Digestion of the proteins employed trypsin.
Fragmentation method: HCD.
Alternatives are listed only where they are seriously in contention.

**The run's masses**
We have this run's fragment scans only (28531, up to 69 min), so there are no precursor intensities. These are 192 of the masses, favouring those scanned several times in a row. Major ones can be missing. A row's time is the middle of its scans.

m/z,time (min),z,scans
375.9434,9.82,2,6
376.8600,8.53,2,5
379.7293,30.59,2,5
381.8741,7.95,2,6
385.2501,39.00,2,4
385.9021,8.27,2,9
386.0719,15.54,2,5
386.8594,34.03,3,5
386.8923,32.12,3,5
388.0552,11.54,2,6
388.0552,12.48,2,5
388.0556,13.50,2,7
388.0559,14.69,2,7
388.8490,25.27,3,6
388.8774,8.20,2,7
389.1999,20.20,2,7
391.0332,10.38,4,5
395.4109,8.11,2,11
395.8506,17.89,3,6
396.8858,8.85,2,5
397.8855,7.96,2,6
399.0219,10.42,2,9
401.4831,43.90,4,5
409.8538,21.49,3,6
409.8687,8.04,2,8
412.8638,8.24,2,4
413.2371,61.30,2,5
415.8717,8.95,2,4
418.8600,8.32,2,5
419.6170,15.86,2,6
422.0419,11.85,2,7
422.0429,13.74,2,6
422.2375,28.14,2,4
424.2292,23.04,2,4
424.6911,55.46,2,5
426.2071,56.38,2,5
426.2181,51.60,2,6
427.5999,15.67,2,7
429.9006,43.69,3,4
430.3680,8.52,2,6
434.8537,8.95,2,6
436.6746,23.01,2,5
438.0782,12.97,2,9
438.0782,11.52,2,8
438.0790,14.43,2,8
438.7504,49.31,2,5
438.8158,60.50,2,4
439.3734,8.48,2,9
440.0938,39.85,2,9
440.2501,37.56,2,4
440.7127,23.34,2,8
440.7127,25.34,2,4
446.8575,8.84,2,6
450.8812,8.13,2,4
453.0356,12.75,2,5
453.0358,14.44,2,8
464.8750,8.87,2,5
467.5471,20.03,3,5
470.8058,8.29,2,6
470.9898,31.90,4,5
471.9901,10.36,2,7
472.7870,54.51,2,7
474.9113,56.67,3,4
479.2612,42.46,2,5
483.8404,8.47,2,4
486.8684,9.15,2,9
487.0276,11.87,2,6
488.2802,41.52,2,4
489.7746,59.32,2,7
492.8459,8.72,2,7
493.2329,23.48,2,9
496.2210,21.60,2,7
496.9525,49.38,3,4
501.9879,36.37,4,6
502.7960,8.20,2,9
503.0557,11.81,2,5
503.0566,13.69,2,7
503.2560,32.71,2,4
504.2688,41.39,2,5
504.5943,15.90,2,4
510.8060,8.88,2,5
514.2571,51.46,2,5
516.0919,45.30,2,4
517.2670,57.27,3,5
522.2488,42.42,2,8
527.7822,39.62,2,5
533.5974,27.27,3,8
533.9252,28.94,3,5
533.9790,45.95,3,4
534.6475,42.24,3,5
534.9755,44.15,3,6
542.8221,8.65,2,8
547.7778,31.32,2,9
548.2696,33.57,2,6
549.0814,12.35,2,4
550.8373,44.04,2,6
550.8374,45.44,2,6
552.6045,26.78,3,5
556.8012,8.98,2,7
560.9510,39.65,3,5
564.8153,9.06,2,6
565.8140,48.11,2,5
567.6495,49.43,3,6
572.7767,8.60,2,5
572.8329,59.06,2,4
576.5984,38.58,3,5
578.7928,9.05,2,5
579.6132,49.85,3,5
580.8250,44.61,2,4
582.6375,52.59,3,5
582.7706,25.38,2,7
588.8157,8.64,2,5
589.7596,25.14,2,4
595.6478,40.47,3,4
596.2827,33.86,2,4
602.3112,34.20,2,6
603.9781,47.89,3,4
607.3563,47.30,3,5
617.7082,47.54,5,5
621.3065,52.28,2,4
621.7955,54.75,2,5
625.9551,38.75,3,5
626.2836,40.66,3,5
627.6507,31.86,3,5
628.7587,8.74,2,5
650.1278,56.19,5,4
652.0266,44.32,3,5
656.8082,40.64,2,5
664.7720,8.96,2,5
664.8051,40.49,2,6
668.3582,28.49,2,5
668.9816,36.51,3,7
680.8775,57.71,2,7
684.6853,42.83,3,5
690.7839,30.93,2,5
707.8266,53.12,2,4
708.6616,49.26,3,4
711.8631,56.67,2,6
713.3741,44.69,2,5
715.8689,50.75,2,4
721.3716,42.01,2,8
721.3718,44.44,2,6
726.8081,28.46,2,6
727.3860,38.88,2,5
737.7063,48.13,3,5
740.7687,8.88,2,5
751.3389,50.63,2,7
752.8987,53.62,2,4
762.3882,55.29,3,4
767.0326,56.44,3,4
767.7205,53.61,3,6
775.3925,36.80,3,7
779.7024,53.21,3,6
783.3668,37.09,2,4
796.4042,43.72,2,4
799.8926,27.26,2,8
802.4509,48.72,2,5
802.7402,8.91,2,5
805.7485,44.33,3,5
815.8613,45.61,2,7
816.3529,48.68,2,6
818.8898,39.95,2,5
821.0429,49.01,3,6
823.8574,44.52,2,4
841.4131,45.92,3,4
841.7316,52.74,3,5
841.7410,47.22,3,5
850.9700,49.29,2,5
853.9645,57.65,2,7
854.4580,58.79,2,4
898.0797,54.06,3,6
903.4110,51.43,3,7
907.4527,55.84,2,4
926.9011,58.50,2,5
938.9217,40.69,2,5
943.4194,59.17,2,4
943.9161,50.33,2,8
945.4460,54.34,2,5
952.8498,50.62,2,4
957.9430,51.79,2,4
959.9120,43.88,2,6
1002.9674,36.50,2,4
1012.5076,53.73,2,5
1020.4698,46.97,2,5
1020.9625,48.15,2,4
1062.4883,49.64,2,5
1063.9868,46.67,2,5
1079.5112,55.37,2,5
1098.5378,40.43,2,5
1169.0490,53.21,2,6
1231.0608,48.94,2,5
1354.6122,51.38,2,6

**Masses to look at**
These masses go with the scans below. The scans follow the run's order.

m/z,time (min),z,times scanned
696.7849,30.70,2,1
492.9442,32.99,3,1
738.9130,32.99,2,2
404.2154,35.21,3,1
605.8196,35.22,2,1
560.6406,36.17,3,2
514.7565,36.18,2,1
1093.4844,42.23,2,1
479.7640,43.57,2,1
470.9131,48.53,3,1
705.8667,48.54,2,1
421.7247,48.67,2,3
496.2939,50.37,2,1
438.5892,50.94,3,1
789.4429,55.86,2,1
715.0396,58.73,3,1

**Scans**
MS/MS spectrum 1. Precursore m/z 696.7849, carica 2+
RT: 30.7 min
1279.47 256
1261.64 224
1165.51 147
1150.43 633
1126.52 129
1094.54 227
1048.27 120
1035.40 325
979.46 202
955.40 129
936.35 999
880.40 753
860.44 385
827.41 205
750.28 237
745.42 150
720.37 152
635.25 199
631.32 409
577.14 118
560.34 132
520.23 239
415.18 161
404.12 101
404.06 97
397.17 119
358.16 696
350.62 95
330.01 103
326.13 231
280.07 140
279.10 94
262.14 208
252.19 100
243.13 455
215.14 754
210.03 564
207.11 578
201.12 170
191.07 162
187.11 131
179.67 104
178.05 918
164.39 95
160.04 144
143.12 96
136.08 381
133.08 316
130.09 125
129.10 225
Marked peaks: [(129.10, "y(1)-18"), (130.09, "y(1)-17"), (215.14, "a(2)"), (243.13, "b(2)"), (262.14, "y(2)"), (358.16, "b(3)"), (520.23, "y(4)"), (635.25, "y(5)"), (750.28, "y(6)"), (936.35, "y(8)"), (1035.40, "y(9)"), (1150.43, "y(10)"), (1279.47, "y(11)")]
Proposed sequence: IEDVGEDDEEDK
Conf.: probable
Next best: none

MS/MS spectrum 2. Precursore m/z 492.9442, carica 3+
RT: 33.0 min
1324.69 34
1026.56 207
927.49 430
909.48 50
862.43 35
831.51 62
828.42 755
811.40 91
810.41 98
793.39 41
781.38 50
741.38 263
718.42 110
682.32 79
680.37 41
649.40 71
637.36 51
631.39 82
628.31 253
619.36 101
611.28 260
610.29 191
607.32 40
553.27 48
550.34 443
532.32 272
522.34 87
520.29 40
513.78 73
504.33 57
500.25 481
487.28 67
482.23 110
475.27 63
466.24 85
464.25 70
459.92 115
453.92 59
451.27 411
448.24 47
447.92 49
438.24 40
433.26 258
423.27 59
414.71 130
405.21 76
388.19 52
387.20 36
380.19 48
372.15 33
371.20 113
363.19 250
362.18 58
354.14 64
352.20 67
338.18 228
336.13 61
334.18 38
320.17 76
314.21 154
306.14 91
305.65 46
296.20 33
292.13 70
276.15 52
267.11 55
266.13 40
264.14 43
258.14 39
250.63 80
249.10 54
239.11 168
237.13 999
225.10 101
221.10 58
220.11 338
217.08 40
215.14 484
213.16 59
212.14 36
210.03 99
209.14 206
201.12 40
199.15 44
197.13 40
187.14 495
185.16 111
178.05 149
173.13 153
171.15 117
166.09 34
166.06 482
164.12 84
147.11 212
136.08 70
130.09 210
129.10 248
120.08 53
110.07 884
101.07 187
Marked peaks: [(101.07, "immonium Q"), (110.07, "immonium H"), (129.10, "y(1)-18"), (130.09, "y(1)-17"), (147.11, "y(1)"), (171.15, "VV-28 internal"), (173.13, "SL-28 internal"), (185.16, "LV-28 internal"), (187.14, "TL-28 internal"), (197.13, "TL-18 internal"), (199.15, "VV internal"), (201.12, "SL internal"), (209.14, "a(2)"), (213.16, "LV internal"), (215.14, "TL internal"), (217.08, "SE internal"), (221.10, "HT-18 internal"), (225.10, "HS internal"), (237.13, "b(2)"), (239.11, "HT internal"), (250.63, "y(4)^2"), (258.14, "y(2)-18"), (266.13, "QH internal"), (276.15, "y(2)"), (296.20, "TLV-18 internal"), (305.65, "y(5)-18^2"), (306.14, "y(5)-17^2"), (314.21, "TLV internal"), (320.17, "b(3)-18"), (338.18, "b(3)"), (352.20, "HTL internal"), (354.14, "HSE internal"), (363.19, "y(3)"), (371.20, "y(6)^2"), (414.71, "y(7)^2"), (423.27, "a(4)"), (433.26, "b(4)-18"), (451.27, "b(4)"), (459.92, "y(12)^3"), (464.25, "y(8)^2"), (466.24, "SLQH internal"), (482.23, "y(4)-18"), (487.28, "precursor-17^3"), (500.25, "y(4)"), (513.78, "y(9)^2"), (522.34, "a(5)"), (532.32, "b(5)-18"), (550.34, "b(5)"), (610.29, "y(5)-18"), (611.28, "y(5)-17"), (628.31, "y(5)"), (631.39, "b(6)-18"), (649.40, "b(6)"), (680.37, "y(12)-18^2"), (718.42, "b(7)-18"), (741.38, "y(6)"), (810.41, "y(7)-18"), (811.40, "y(7)-17"), (828.42, "y(7)"), (831.51, "b(8)-18"), (909.48, "y(8)-18"), (927.49, "y(8)"), (1026.56, "y(9)")]
Proposed sequence: VHTLVVSLQHSEK
Conf.: secure
Next best: none

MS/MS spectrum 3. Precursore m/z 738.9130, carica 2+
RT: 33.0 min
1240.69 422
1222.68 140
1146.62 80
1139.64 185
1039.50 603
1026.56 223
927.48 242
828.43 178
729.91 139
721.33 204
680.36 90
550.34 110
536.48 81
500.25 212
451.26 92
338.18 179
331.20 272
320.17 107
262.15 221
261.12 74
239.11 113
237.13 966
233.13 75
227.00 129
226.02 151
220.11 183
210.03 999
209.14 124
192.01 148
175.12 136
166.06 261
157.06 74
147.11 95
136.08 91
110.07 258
The same neutral mass as scan 2, in a different charge state and at about the same time. Recurring here: scan 2's b(3), b(4), b(5), y(1), y(4), y(7), y(8) and y(9).
Marked peaks: [(110.07, "immonium H"), (147.11, "y(1)"), (209.14, "a(2)"), (237.13, "b(2)"), (239.11, "HT internal"), (320.17, "b(3)-18"), (338.18, "b(3)"), (451.26, "b(4)"), (500.25, "y(4)"), (550.34, "b(5)"), (680.36, "y(12)-18^2"), (729.91, "precursor-18^2"), (828.43, "y(7)"), (927.48, "y(8)"), (1026.56, "y(9)"), (1139.64, "y(10)"), (1222.68, "y(11)-18"), (1240.69, "y(11)")]
Proposed sequence: VHTLVVSLQHSEK
Conf.: secure
Next best: none

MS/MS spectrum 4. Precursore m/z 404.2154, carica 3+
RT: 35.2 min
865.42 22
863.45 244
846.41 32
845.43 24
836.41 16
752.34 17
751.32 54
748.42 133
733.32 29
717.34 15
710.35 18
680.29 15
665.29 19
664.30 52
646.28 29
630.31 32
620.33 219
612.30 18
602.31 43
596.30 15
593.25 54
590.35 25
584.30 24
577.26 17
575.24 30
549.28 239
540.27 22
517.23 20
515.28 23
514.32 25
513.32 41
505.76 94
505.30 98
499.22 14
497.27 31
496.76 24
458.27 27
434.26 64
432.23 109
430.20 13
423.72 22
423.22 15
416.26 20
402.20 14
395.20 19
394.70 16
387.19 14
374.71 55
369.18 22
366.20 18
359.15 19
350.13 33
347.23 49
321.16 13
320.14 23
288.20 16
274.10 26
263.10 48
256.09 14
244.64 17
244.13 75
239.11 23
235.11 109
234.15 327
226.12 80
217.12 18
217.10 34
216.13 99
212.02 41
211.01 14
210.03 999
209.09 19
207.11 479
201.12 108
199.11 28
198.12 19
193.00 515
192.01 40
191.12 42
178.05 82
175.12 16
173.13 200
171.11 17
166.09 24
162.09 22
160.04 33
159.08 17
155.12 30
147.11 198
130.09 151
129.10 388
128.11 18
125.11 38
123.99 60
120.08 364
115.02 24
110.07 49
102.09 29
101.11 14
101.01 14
Marked peaks: [(101.11, "immonium K"), (120.08, "immonium F"), (129.10, "y(1)-18"), (130.09, "y(1)-17"), (147.11, "y(1)"), (159.08, "AS internal"), (173.13, "a(2)"), (201.12, "b(2)"), (207.11, "SF-28 internal"), (216.13, "y(2)-18"), (217.10, "SF-18 internal"), (217.12, "y(2)-17"), (234.15, "y(2)"), (235.11, "SF internal"), (244.13, "DK internal"), (256.09, "DAS-18 internal"), (263.10, "FD internal"), (274.10, "DAS internal"), (347.23, "y(3)"), (350.13, "SFD internal"), (366.20, "y(7)-17^2"), (374.71, "y(7)^2"), (387.19, "DASI internal"), (402.20, "KDAS internal"), (423.22, "y(8)-18^2"), (423.72, "y(8)-17^2"), (430.20, "DKDA internal"), (432.23, "y(8)^2"), (434.26, "y(4)"), (496.76, "y(9)-18^2"), (505.30, "y(5)"), (505.76, "y(9)^2"), (540.27, "y(10)-18^2"), (549.28, "y(10)^2"), (620.33, "y(6)"), (748.42, "y(7)"), (845.43, "y(8)-18"), (863.45, "y(8)")]
Proposed sequence: LSFDKDASISK
Conf.: secure
Next best: none

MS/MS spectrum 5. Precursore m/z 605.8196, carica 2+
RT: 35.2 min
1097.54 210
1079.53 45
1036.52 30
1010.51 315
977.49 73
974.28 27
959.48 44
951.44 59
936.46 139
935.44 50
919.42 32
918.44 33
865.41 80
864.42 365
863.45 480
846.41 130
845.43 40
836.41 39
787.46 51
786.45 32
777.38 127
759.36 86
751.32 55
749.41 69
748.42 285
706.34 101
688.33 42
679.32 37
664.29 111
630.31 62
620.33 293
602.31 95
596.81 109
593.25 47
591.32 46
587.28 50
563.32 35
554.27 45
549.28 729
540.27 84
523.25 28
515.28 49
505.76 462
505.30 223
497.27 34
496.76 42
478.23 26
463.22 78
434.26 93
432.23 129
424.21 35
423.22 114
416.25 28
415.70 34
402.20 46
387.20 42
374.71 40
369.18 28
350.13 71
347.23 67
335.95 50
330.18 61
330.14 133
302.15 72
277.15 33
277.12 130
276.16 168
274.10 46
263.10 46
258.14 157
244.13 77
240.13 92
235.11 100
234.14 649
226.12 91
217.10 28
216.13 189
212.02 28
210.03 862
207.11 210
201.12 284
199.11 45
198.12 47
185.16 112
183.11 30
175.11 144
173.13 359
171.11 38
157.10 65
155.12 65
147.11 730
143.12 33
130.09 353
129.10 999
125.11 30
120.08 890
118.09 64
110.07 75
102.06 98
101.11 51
Same neutral mass as scan 4, at another charge and at about the same time. The peaks in common include that scan's y(5), y(6), y(7), y(7)^2, y(8), y(8)^2, y(9)^2 and y(10)^2.
Marked peaks: [(101.11, "immonium K"), (120.08, "immonium F"), (129.10, "y(1)-18"), (130.09, "y(1)-17"), (147.11, "y(1)"), (173.13, "a(2)"), (183.11, "b(2)-18"), (201.12, "b(2)"), (207.11, "SF-28 internal"), (216.13, "y(2)-18"), (217.10, "SF-18 internal"), (234.14, "y(2)"), (235.11, "SF internal"), (244.13, "DK internal"), (263.10, "FD internal"), (274.10, "DAS internal"), (302.15, "y(6)-17^2"), (330.18, "b(3)-18"), (347.23, "y(3)"), (350.13, "SFD internal"), (374.71, "y(7)^2"), (402.20, "KDAS internal"), (416.25, "y(4)-18"), (423.22, "y(8)-18^2"), (432.23, "y(8)^2"), (434.26, "y(4)"), (463.22, "b(4)"), (478.23, "SFDK internal"), (496.76, "y(9)-18^2"), (505.30, "y(5)"), (505.76, "y(9)^2"), (540.27, "y(10)-18^2"), (549.28, "y(10)^2"), (591.32, "b(5)"), (596.81, "precursor-18^2"), (602.31, "y(6)-18"), (620.33, "y(6)"), (688.33, "b(6)-18"), (706.34, "b(6)"), (748.42, "y(7)"), (759.36, "b(7)-18"), (777.38, "b(7)"), (845.43, "y(8)-18"), (846.41, "b(8)-18"), (863.45, "y(8)"), (864.42, "b(8)"), (959.48, "b(9)-18"), (977.49, "b(9)"), (1010.51, "y(9)"), (1079.53, "y(10)-18"), (1097.54, "y(10)")]
Proposed sequence: LSFDKDASISK
Conf.: secure
Next best: none

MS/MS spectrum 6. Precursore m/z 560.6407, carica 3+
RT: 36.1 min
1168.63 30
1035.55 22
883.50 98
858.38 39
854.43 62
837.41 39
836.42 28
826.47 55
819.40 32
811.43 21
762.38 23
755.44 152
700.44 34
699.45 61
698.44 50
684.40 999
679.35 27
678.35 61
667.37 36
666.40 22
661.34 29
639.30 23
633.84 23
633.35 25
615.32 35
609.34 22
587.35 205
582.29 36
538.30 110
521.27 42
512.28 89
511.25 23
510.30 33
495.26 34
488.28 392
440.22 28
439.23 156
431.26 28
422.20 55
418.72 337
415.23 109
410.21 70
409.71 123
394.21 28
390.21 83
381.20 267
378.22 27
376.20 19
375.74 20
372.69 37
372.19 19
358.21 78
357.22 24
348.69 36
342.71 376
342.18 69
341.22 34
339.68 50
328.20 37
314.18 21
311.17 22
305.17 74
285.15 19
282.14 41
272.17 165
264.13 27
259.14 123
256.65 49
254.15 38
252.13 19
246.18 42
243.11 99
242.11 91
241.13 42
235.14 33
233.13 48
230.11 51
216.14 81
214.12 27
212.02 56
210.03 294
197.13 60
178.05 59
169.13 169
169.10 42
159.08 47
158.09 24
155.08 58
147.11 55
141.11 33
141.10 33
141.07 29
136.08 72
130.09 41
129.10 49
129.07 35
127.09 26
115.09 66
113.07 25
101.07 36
Marked peaks: [(101.07, "immonium Q"), (127.09, "GP-28 internal"), (129.07, "GA internal"), (129.10, "y(1)-18"), (130.09, "y(1)-17"), (141.07, "TG-18 internal"), (141.10, "AP-28 internal"), (147.11, "y(1)"), (155.08, "GP internal"), (159.08, "TG internal"), (169.10, "AP internal"), (169.13, "PV-28 internal"), (197.13, "PV internal"), (214.12, "VGG internal"), (216.14, "y(4)^2"), (230.11, "TGA internal"), (241.13, "b(2)-18"), (242.11, "b(2)-17"), (243.11, "GGQ internal"), (246.18, "y(2)"), (252.13, "GPP internal"), (254.15, "VGP internal"), (256.65, "b(5)^2"), (259.14, "b(2)"), (264.13, "PPS-18 internal"), (282.14, "PPS internal"), (285.15, "GQV internal"), (305.17, "b(6)^2"), (311.17, "PVGG internal"), (314.18, "R[+0.9840]VG internal"), (339.68, "b(7)-18^2"), (342.18, "VGGQ internal"), (342.71, "y(7)^2"), (348.69, "b(7)^2"), (357.22, "y(3)-17"), (358.21, "b(3)"), (378.22, "y(8)^2"), (390.21, "b(8)-18^2"), (415.23, "b(4)"), (418.72, "b(9)-18^2"), (431.26, "y(4)"), (439.23, "PVGGQ internal"), (488.28, "y(5)"), (495.26, "b(5)-17"), (511.25, "PPSTGA internal"), (512.28, "b(5)"), (538.30, "PVGGQV internal"), (587.35, "y(6)"), (609.34, "b(6)"), (633.35, "y(14)^2"), (667.37, "y(7)-17"), (678.35, "b(7)-18"), (679.35, "b(7)-17"), (684.40, "y(7)"), (755.44, "y(8)"), (826.47, "y(9)"), (836.42, "b(9)-18"), (837.41, "b(9)-17"), (854.43, "b(9)"), (883.50, "y(10)"), (1168.63, "y(13)")]
Proposed sequence: TR[+0.9840]VGPPSTGAAPVGGQVK
Conf.: probable
Next best: none

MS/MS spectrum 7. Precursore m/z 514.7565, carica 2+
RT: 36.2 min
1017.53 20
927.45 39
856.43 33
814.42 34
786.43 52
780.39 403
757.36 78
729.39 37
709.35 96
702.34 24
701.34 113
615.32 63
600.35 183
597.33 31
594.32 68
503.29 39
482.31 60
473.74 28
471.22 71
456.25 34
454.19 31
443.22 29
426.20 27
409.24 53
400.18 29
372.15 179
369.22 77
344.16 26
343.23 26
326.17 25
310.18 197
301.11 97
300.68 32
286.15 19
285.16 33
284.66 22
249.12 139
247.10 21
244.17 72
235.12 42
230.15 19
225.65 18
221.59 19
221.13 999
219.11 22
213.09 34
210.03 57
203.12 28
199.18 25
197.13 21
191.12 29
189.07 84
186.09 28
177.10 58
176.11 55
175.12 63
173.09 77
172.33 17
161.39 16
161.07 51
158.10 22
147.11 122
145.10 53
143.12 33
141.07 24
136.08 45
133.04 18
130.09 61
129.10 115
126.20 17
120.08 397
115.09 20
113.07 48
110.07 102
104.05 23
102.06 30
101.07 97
Marked peaks: [(120.08, "immonium F"), (129.10, "y(1)-18"), (130.09, "y(1)-17"), (136.08, "immonium Y"), (147.11, "y(1)"), (186.09, "NA internal"), (191.12, "FA-28 internal"), (219.11, "FA internal"), (221.13, "a(2)"), (249.12, "b(2)"), (285.16, "NAV internal"), (301.11, "ADN internal"), (310.18, "y(2)"), (372.15, "ADNA internal"), (400.18, "DNAV internal"), (409.24, "y(3)"), (594.32, "y(5)"), (709.35, "y(6)"), (780.39, "y(7)"), (927.45, "y(8)")]
Proposed sequence: TFADNAVYK
Conf.: secure
Next best: none

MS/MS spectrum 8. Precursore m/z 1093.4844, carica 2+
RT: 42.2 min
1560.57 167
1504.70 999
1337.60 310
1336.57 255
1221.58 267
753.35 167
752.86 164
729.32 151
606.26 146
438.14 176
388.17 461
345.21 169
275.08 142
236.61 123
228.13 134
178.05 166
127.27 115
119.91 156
Marked peaks: [(228.13, "b(2)"), (275.08, "NC[+57.0215] internal"), (345.21, "y(3)"), (388.17, "b(3)"), (752.86, "y(14)^2"), (1221.58, "y(11)"), (1504.70, "y(14)")]
Proposed sequence: INC[+57.0215]YMPAN[+0.9840]GETC[+57.0215]TINTPTK
Conf.: favoured
Next best: none

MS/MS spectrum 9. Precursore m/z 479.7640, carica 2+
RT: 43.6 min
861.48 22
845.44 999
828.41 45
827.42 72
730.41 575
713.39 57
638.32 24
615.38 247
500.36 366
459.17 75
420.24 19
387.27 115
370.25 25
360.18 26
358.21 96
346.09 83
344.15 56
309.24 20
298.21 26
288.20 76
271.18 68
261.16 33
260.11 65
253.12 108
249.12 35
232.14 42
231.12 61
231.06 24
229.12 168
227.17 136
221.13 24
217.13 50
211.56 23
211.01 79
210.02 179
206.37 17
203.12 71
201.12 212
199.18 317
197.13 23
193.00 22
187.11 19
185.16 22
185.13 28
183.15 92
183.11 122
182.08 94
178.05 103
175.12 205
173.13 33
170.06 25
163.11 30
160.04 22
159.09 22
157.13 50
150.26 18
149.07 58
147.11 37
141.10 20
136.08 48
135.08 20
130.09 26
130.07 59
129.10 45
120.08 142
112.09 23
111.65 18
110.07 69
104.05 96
Marked peaks: [(112.09, "immonium R-17"), (175.12, "y(1)"), (201.12, "a(2)"), (229.12, "b(2)"), (271.18, "y(2)-17"), (288.20, "y(2)"), (344.15, "b(3)"), (346.09, "DDD internal"), (370.25, "y(3)-17"), (387.27, "y(3)"), (459.17, "b(4)"), (500.36, "y(4)"), (615.38, "y(5)"), (713.39, "y(6)-17"), (730.41, "y(6)"), (828.41, "y(7)-17"), (845.44, "y(7)")]
Proposed sequence: IDDDLVIR
Conf.: secure
Next best: none

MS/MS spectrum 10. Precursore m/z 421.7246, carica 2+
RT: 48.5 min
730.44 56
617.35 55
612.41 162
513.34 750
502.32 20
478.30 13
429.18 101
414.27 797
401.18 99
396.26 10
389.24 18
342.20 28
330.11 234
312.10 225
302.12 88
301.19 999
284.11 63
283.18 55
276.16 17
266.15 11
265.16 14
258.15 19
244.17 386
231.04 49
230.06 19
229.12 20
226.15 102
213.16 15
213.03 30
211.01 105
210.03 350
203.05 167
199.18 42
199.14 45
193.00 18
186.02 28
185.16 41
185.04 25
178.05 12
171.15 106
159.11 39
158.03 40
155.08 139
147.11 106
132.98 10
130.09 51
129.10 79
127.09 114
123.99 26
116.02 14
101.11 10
Marked peaks: [(101.11, "immonium K"), (116.02, "a(1)"), (127.09, "GP-28 internal"), (129.10, "y(1)-18"), (130.09, "y(1)-17"), (147.11, "y(1)"), (155.08, "GP internal"), (171.15, "VV-28 internal"), (185.16, "VL-28 internal"), (199.14, "VV internal"), (203.05, "a(2)"), (213.03, "b(2)-18"), (213.16, "VL internal"), (226.15, "y(2)-18"), (231.04, "b(2)"), (244.17, "y(2)"), (283.18, "y(3)-18"), (301.19, "y(3)"), (302.12, "a(3)"), (312.10, "b(3)-18"), (330.11, "b(3)"), (396.26, "y(4)-18"), (401.18, "a(4)"), (414.27, "y(4)"), (429.18, "b(4)"), (513.34, "y(5)"), (612.41, "y(6)")]
Proposed sequence: C[+39.9949]SVVLGPK
Conf.: favoured
Next best: none

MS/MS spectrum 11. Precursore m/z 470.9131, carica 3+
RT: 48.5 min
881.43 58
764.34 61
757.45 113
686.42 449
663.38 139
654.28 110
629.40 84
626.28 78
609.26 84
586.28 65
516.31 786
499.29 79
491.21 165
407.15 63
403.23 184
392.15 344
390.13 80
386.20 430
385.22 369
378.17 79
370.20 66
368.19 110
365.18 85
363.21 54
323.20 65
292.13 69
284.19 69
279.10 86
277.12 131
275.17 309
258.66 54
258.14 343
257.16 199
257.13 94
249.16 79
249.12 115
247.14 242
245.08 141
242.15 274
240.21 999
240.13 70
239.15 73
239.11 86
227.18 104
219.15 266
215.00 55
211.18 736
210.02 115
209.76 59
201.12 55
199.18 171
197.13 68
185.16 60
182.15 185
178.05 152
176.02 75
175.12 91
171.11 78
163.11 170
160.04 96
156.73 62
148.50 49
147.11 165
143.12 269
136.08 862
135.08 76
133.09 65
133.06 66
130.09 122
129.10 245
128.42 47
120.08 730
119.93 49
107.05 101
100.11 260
Marked peaks: [(120.08, "immonium F"), (129.10, "y(1)-18"), (130.09, "y(1)-17"), (136.08, "immonium Y"), (143.12, "GI-28 internal"), (147.11, "y(1)"), (171.11, "GI internal"), (199.18, "II-28 internal"), (219.15, "a(2)"), (227.18, "II internal"), (242.15, "IQ internal"), (245.08, "ED internal"), (247.14, "b(2)"), (249.12, "FE-28 internal"), (257.16, "y(2)-18"), (258.14, "y(2)-17"), (258.66, "y(4)^2"), (275.17, "y(2)"), (277.12, "FE internal"), (279.10, "DY internal"), (284.19, "GII internal"), (292.13, "YAG internal"), (385.22, "y(3)-18"), (386.20, "y(3)-17"), (392.15, "FED internal"), (403.23, "y(3)"), (491.21, "b(4)"), (499.29, "y(4)-17"), (516.31, "y(4)"), (626.28, "a(5)"), (629.40, "y(5)"), (654.28, "b(5)"), (686.42, "y(6)"), (757.45, "y(7)")]
Proposed sequence: VFEDYAGIIQQK
Conf.: secure
Next best: none

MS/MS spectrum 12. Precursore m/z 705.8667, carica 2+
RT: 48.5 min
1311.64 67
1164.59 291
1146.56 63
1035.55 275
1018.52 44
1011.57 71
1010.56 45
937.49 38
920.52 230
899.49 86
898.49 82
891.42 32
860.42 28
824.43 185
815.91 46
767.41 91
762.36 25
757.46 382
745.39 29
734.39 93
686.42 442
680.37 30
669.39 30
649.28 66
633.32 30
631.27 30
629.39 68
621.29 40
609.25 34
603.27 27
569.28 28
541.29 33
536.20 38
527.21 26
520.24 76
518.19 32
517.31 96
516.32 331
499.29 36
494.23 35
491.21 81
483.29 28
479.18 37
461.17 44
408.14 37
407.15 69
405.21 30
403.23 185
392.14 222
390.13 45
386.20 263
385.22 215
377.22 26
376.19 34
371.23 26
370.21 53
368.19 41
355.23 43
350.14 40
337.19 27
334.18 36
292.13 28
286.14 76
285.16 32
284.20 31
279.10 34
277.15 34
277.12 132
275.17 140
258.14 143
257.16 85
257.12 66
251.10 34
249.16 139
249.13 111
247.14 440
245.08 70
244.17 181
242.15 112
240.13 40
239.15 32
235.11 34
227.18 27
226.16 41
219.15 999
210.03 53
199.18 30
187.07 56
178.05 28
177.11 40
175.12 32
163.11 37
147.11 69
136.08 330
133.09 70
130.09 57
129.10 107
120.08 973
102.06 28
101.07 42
Same neutral mass as scan 11, at another charge and at about the same time. Shared peaks include scan 11's b(4), y(1), y(2), y(3), y(4), y(5), y(6) and y(7).
Marked peaks: [(101.07, "immonium Q"), (102.06, "immonium E"), (120.08, "immonium F"), (129.10, "y(1)-18"), (130.09, "y(1)-17"), (136.08, "immonium Y"), (147.11, "y(1)"), (199.18, "II-28 internal"), (219.15, "a(2)"), (227.18, "II internal"), (235.11, "YA internal"), (242.15, "IQ internal"), (245.08, "ED internal"), (247.14, "b(2)"), (251.10, "DY-28 internal"), (257.12, "QQ internal"), (257.16, "y(2)-18"), (258.14, "y(2)-17"), (275.17, "y(2)"), (277.12, "FE internal"), (279.10, "DY internal"), (284.20, "GII internal"), (292.13, "YAG internal"), (350.14, "DYA internal"), (355.23, "IIQ internal"), (370.21, "IQQ internal"), (376.19, "b(3)"), (385.22, "y(3)-18"), (386.20, "y(3)-17"), (390.13, "EDY-18 internal"), (392.14, "FED internal"), (403.23, "y(3)"), (405.21, "YAGI internal"), (407.15, "DYAG internal"), (408.14, "EDY internal"), (479.18, "EDYA internal"), (483.29, "IIQQ internal"), (491.21, "b(4)"), (499.29, "y(4)-17"), (516.32, "y(4)"), (629.39, "y(5)"), (669.39, "y(6)-17"), (686.42, "y(6)"), (757.46, "y(7)"), (920.52, "y(8)"), (1018.52, "y(9)-17"), (1035.55, "y(9)"), (1164.59, "y(10)")]
Proposed sequence: VFEDYAGIIQQK
Conf.: secure
Next best: none
Probable second peptide in the scan: FDKGC[+57.0215]VIAADTLGSYGTLAR/3 at m/z 705.69, with y(1) 175.12, y(5) 517.31, y(6) 680.37, y(7) 767.41, y(8) 824.43

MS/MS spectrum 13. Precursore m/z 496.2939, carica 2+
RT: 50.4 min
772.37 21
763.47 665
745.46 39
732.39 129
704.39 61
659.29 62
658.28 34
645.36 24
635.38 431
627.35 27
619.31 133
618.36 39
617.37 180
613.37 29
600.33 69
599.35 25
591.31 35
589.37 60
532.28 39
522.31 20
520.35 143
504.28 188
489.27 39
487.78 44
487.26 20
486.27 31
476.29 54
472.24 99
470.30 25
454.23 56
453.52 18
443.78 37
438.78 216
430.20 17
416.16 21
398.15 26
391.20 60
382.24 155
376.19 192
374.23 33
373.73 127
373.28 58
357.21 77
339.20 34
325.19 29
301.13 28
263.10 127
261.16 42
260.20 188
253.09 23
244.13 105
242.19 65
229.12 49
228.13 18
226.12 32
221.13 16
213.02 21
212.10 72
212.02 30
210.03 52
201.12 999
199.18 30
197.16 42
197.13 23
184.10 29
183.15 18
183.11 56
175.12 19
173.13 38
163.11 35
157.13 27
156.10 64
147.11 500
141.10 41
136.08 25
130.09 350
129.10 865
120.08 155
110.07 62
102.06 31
Marked peaks: [(120.08, "immonium F"), (129.10, "y(1)-18"), (130.09, "y(1)-17"), (147.11, "y(1)"), (201.12, "a(2)"), (229.12, "b(2)"), (242.19, "y(2)-18"), (244.13, "KD internal"), (260.20, "y(2)"), (261.16, "FL internal"), (263.10, "DF internal"), (339.20, "b(3)-18"), (357.21, "b(3)"), (373.28, "y(3)"), (373.73, "y(6)-17^2"), (376.19, "DFL internal"), (382.24, "y(6)^2"), (391.20, "KDF internal"), (438.78, "y(7)^2"), (454.23, "b(4)-18"), (472.24, "b(4)"), (487.78, "precursor-17^2"), (489.27, "DFLL internal"), (504.28, "IKDF internal"), (520.35, "y(4)"), (617.37, "y(5)-18"), (619.31, "b(5)"), (635.38, "y(5)"), (704.39, "a(6)"), (732.39, "b(6)"), (745.46, "y(6)-18"), (763.47, "y(6)")]
Proposed sequence: DIKDFLLK
Conf.: uncertain
Next best: DIKDFLIK - uncertain

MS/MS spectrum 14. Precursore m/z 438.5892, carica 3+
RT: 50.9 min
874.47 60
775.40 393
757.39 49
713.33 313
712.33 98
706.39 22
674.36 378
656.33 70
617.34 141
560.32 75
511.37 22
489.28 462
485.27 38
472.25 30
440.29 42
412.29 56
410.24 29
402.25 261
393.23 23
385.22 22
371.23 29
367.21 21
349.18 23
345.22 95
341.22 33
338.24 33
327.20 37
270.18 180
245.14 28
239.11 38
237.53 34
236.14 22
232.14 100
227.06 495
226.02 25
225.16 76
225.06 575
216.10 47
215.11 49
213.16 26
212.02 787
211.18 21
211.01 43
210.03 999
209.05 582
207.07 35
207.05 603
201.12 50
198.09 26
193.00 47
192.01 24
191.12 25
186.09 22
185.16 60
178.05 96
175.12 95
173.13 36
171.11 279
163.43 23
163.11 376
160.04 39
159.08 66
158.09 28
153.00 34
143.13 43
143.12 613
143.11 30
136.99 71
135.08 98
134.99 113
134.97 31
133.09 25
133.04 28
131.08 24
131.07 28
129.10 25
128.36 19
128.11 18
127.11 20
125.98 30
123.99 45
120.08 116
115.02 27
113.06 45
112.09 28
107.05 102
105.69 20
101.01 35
Marked peaks: [(112.09, "immonium R-17"), (143.12, "a(2)"), (158.09, "y(1)-17"), (171.11, "b(2)"), (175.12, "y(1)"), (186.09, "GGA internal"), (198.09, "TGG-18 internal"), (215.11, "y(2)-17"), (216.10, "TGG internal"), (232.14, "y(2)"), (236.14, "y(5)-18^2"), (245.14, "y(5)^2"), (270.18, "b(3)"), (327.20, "b(4)"), (345.22, "y(3)"), (385.22, "y(4)-17"), (402.25, "y(4)"), (412.29, "a(5)"), (440.29, "b(5)"), (472.25, "y(5)-17"), (485.27, "y(11)-18^2"), (489.28, "y(5)"), (560.32, "y(6)"), (617.34, "y(7)"), (674.36, "y(8)"), (757.39, "y(9)-18"), (775.40, "y(9)"), (874.47, "y(10)")]
Proposed sequence: GLVGLVTGGASGLGR
Conf.: secure
Next best: none

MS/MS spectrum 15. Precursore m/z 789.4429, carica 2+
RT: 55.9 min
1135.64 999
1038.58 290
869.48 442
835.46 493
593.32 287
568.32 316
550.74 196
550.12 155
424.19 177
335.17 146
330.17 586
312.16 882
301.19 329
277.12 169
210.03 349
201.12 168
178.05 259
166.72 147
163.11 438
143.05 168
Marked peaks: [(201.12, "b(2)"), (301.19, "y(3)"), (312.16, "b(3)-18"), (330.17, "b(3)"), (568.32, "y(11)^2"), (1038.58, "y(10)"), (1135.64, "y(11)")]
Proposed sequence: LSELPGPEVLLEPGK
Conf.: probable
Next best: none

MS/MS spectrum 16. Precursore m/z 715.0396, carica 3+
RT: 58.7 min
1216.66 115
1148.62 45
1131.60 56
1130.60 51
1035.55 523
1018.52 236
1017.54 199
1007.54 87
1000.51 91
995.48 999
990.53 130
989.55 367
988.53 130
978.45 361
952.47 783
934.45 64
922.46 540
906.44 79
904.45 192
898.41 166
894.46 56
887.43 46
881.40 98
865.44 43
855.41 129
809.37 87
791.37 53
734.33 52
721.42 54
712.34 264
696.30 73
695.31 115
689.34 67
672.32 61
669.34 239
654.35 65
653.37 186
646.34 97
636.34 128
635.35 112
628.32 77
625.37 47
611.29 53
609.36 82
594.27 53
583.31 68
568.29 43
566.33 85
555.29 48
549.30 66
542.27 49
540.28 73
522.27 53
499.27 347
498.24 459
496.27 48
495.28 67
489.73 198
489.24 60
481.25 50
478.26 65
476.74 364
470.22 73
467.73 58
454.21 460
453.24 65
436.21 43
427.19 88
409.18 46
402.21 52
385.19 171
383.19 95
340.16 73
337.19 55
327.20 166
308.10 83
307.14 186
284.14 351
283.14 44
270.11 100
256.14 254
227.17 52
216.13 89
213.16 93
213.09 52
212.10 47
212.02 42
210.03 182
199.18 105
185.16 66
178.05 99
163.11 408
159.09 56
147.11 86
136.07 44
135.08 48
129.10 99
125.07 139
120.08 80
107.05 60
Marked peaks: [(120.08, "immonium F"), (129.10, "y(1)-18"), (147.11, "y(1)"), (159.09, "immonium W"), (199.18, "a(2)"), (212.10, "PN internal"), (213.09, "PD internal"), (227.17, "b(2)"), (256.14, "PW-28 internal"), (270.11, "PDG internal"), (283.14, "PNA internal"), (284.14, "PW internal"), (307.14, "y(2)"), (308.10, "FC[+57.0215] internal"), (340.16, "GPNA internal"), (383.19, "PDGL internal"), (385.19, "PWT internal"), (454.21, "y(3)"), (478.26, "b(5)-17"), (489.24, "y(7)-18^2"), (489.73, "y(7)-17^2"), (498.24, "y(7)^2"), (549.30, "b(6)-17"), (566.33, "b(6)"), (594.27, "y(4)-17"), (611.29, "y(4)"), (635.35, "b(7)-18"), (636.34, "b(7)-17"), (653.37, "b(7)"), (689.34, "PWTR[+0.9840]F internal"), (695.31, "y(5)-17"), (712.34, "y(5)"), (865.44, "b(9)"), (881.40, "y(6)-17"), (894.46, "a(10)"), (898.41, "y(6)"), (904.45, "b(10)-18"), (922.46, "b(10)"), (978.45, "y(7)-17"), (995.48, "y(7)"), (1007.54, "a(11)"), (1017.54, "b(11)-18"), (1018.52, "b(11)-17"), (1035.55, "b(11)"), (1130.60, "b(12)-18"), (1131.60, "b(12)-17"), (1148.62, "b(12)")]
Proposed sequence: LLGPNASPDGLIPWTR[+0.9840]FC[+57.0215]K
Conf.: probable
Next best: none

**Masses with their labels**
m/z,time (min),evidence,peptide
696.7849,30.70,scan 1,IEDVGEDDEEDK
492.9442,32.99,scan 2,VHTLVVSLQHSEK
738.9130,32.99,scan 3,VHTLVVSLQHSEK
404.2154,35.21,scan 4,LSFDKDASISK
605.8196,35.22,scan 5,LSFDKDASISK
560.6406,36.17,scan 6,TR[+0.9840]VGPPSTGAAPVGGQVK
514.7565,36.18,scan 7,TFADNAVYK
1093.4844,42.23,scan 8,INC[+57.0215]YMPAN[+0.9840]GETC[+57.0215]TINTPTK (uncertain)
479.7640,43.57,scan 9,IDDDLVIR
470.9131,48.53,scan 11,VFEDYAGIIQQK
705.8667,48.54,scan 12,VFEDYAGIIQQK
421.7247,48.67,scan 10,C[+39.9949]SVVLGPK (uncertain)
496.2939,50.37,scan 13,DIKDFLLK (I or L uncertain)
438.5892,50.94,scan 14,GLVGLVTGGASGLGR
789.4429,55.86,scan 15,LSELPGPEVLLEPGK
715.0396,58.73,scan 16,LLGPNASPDGLIPWTR[+0.9840]FC[+57.0215]K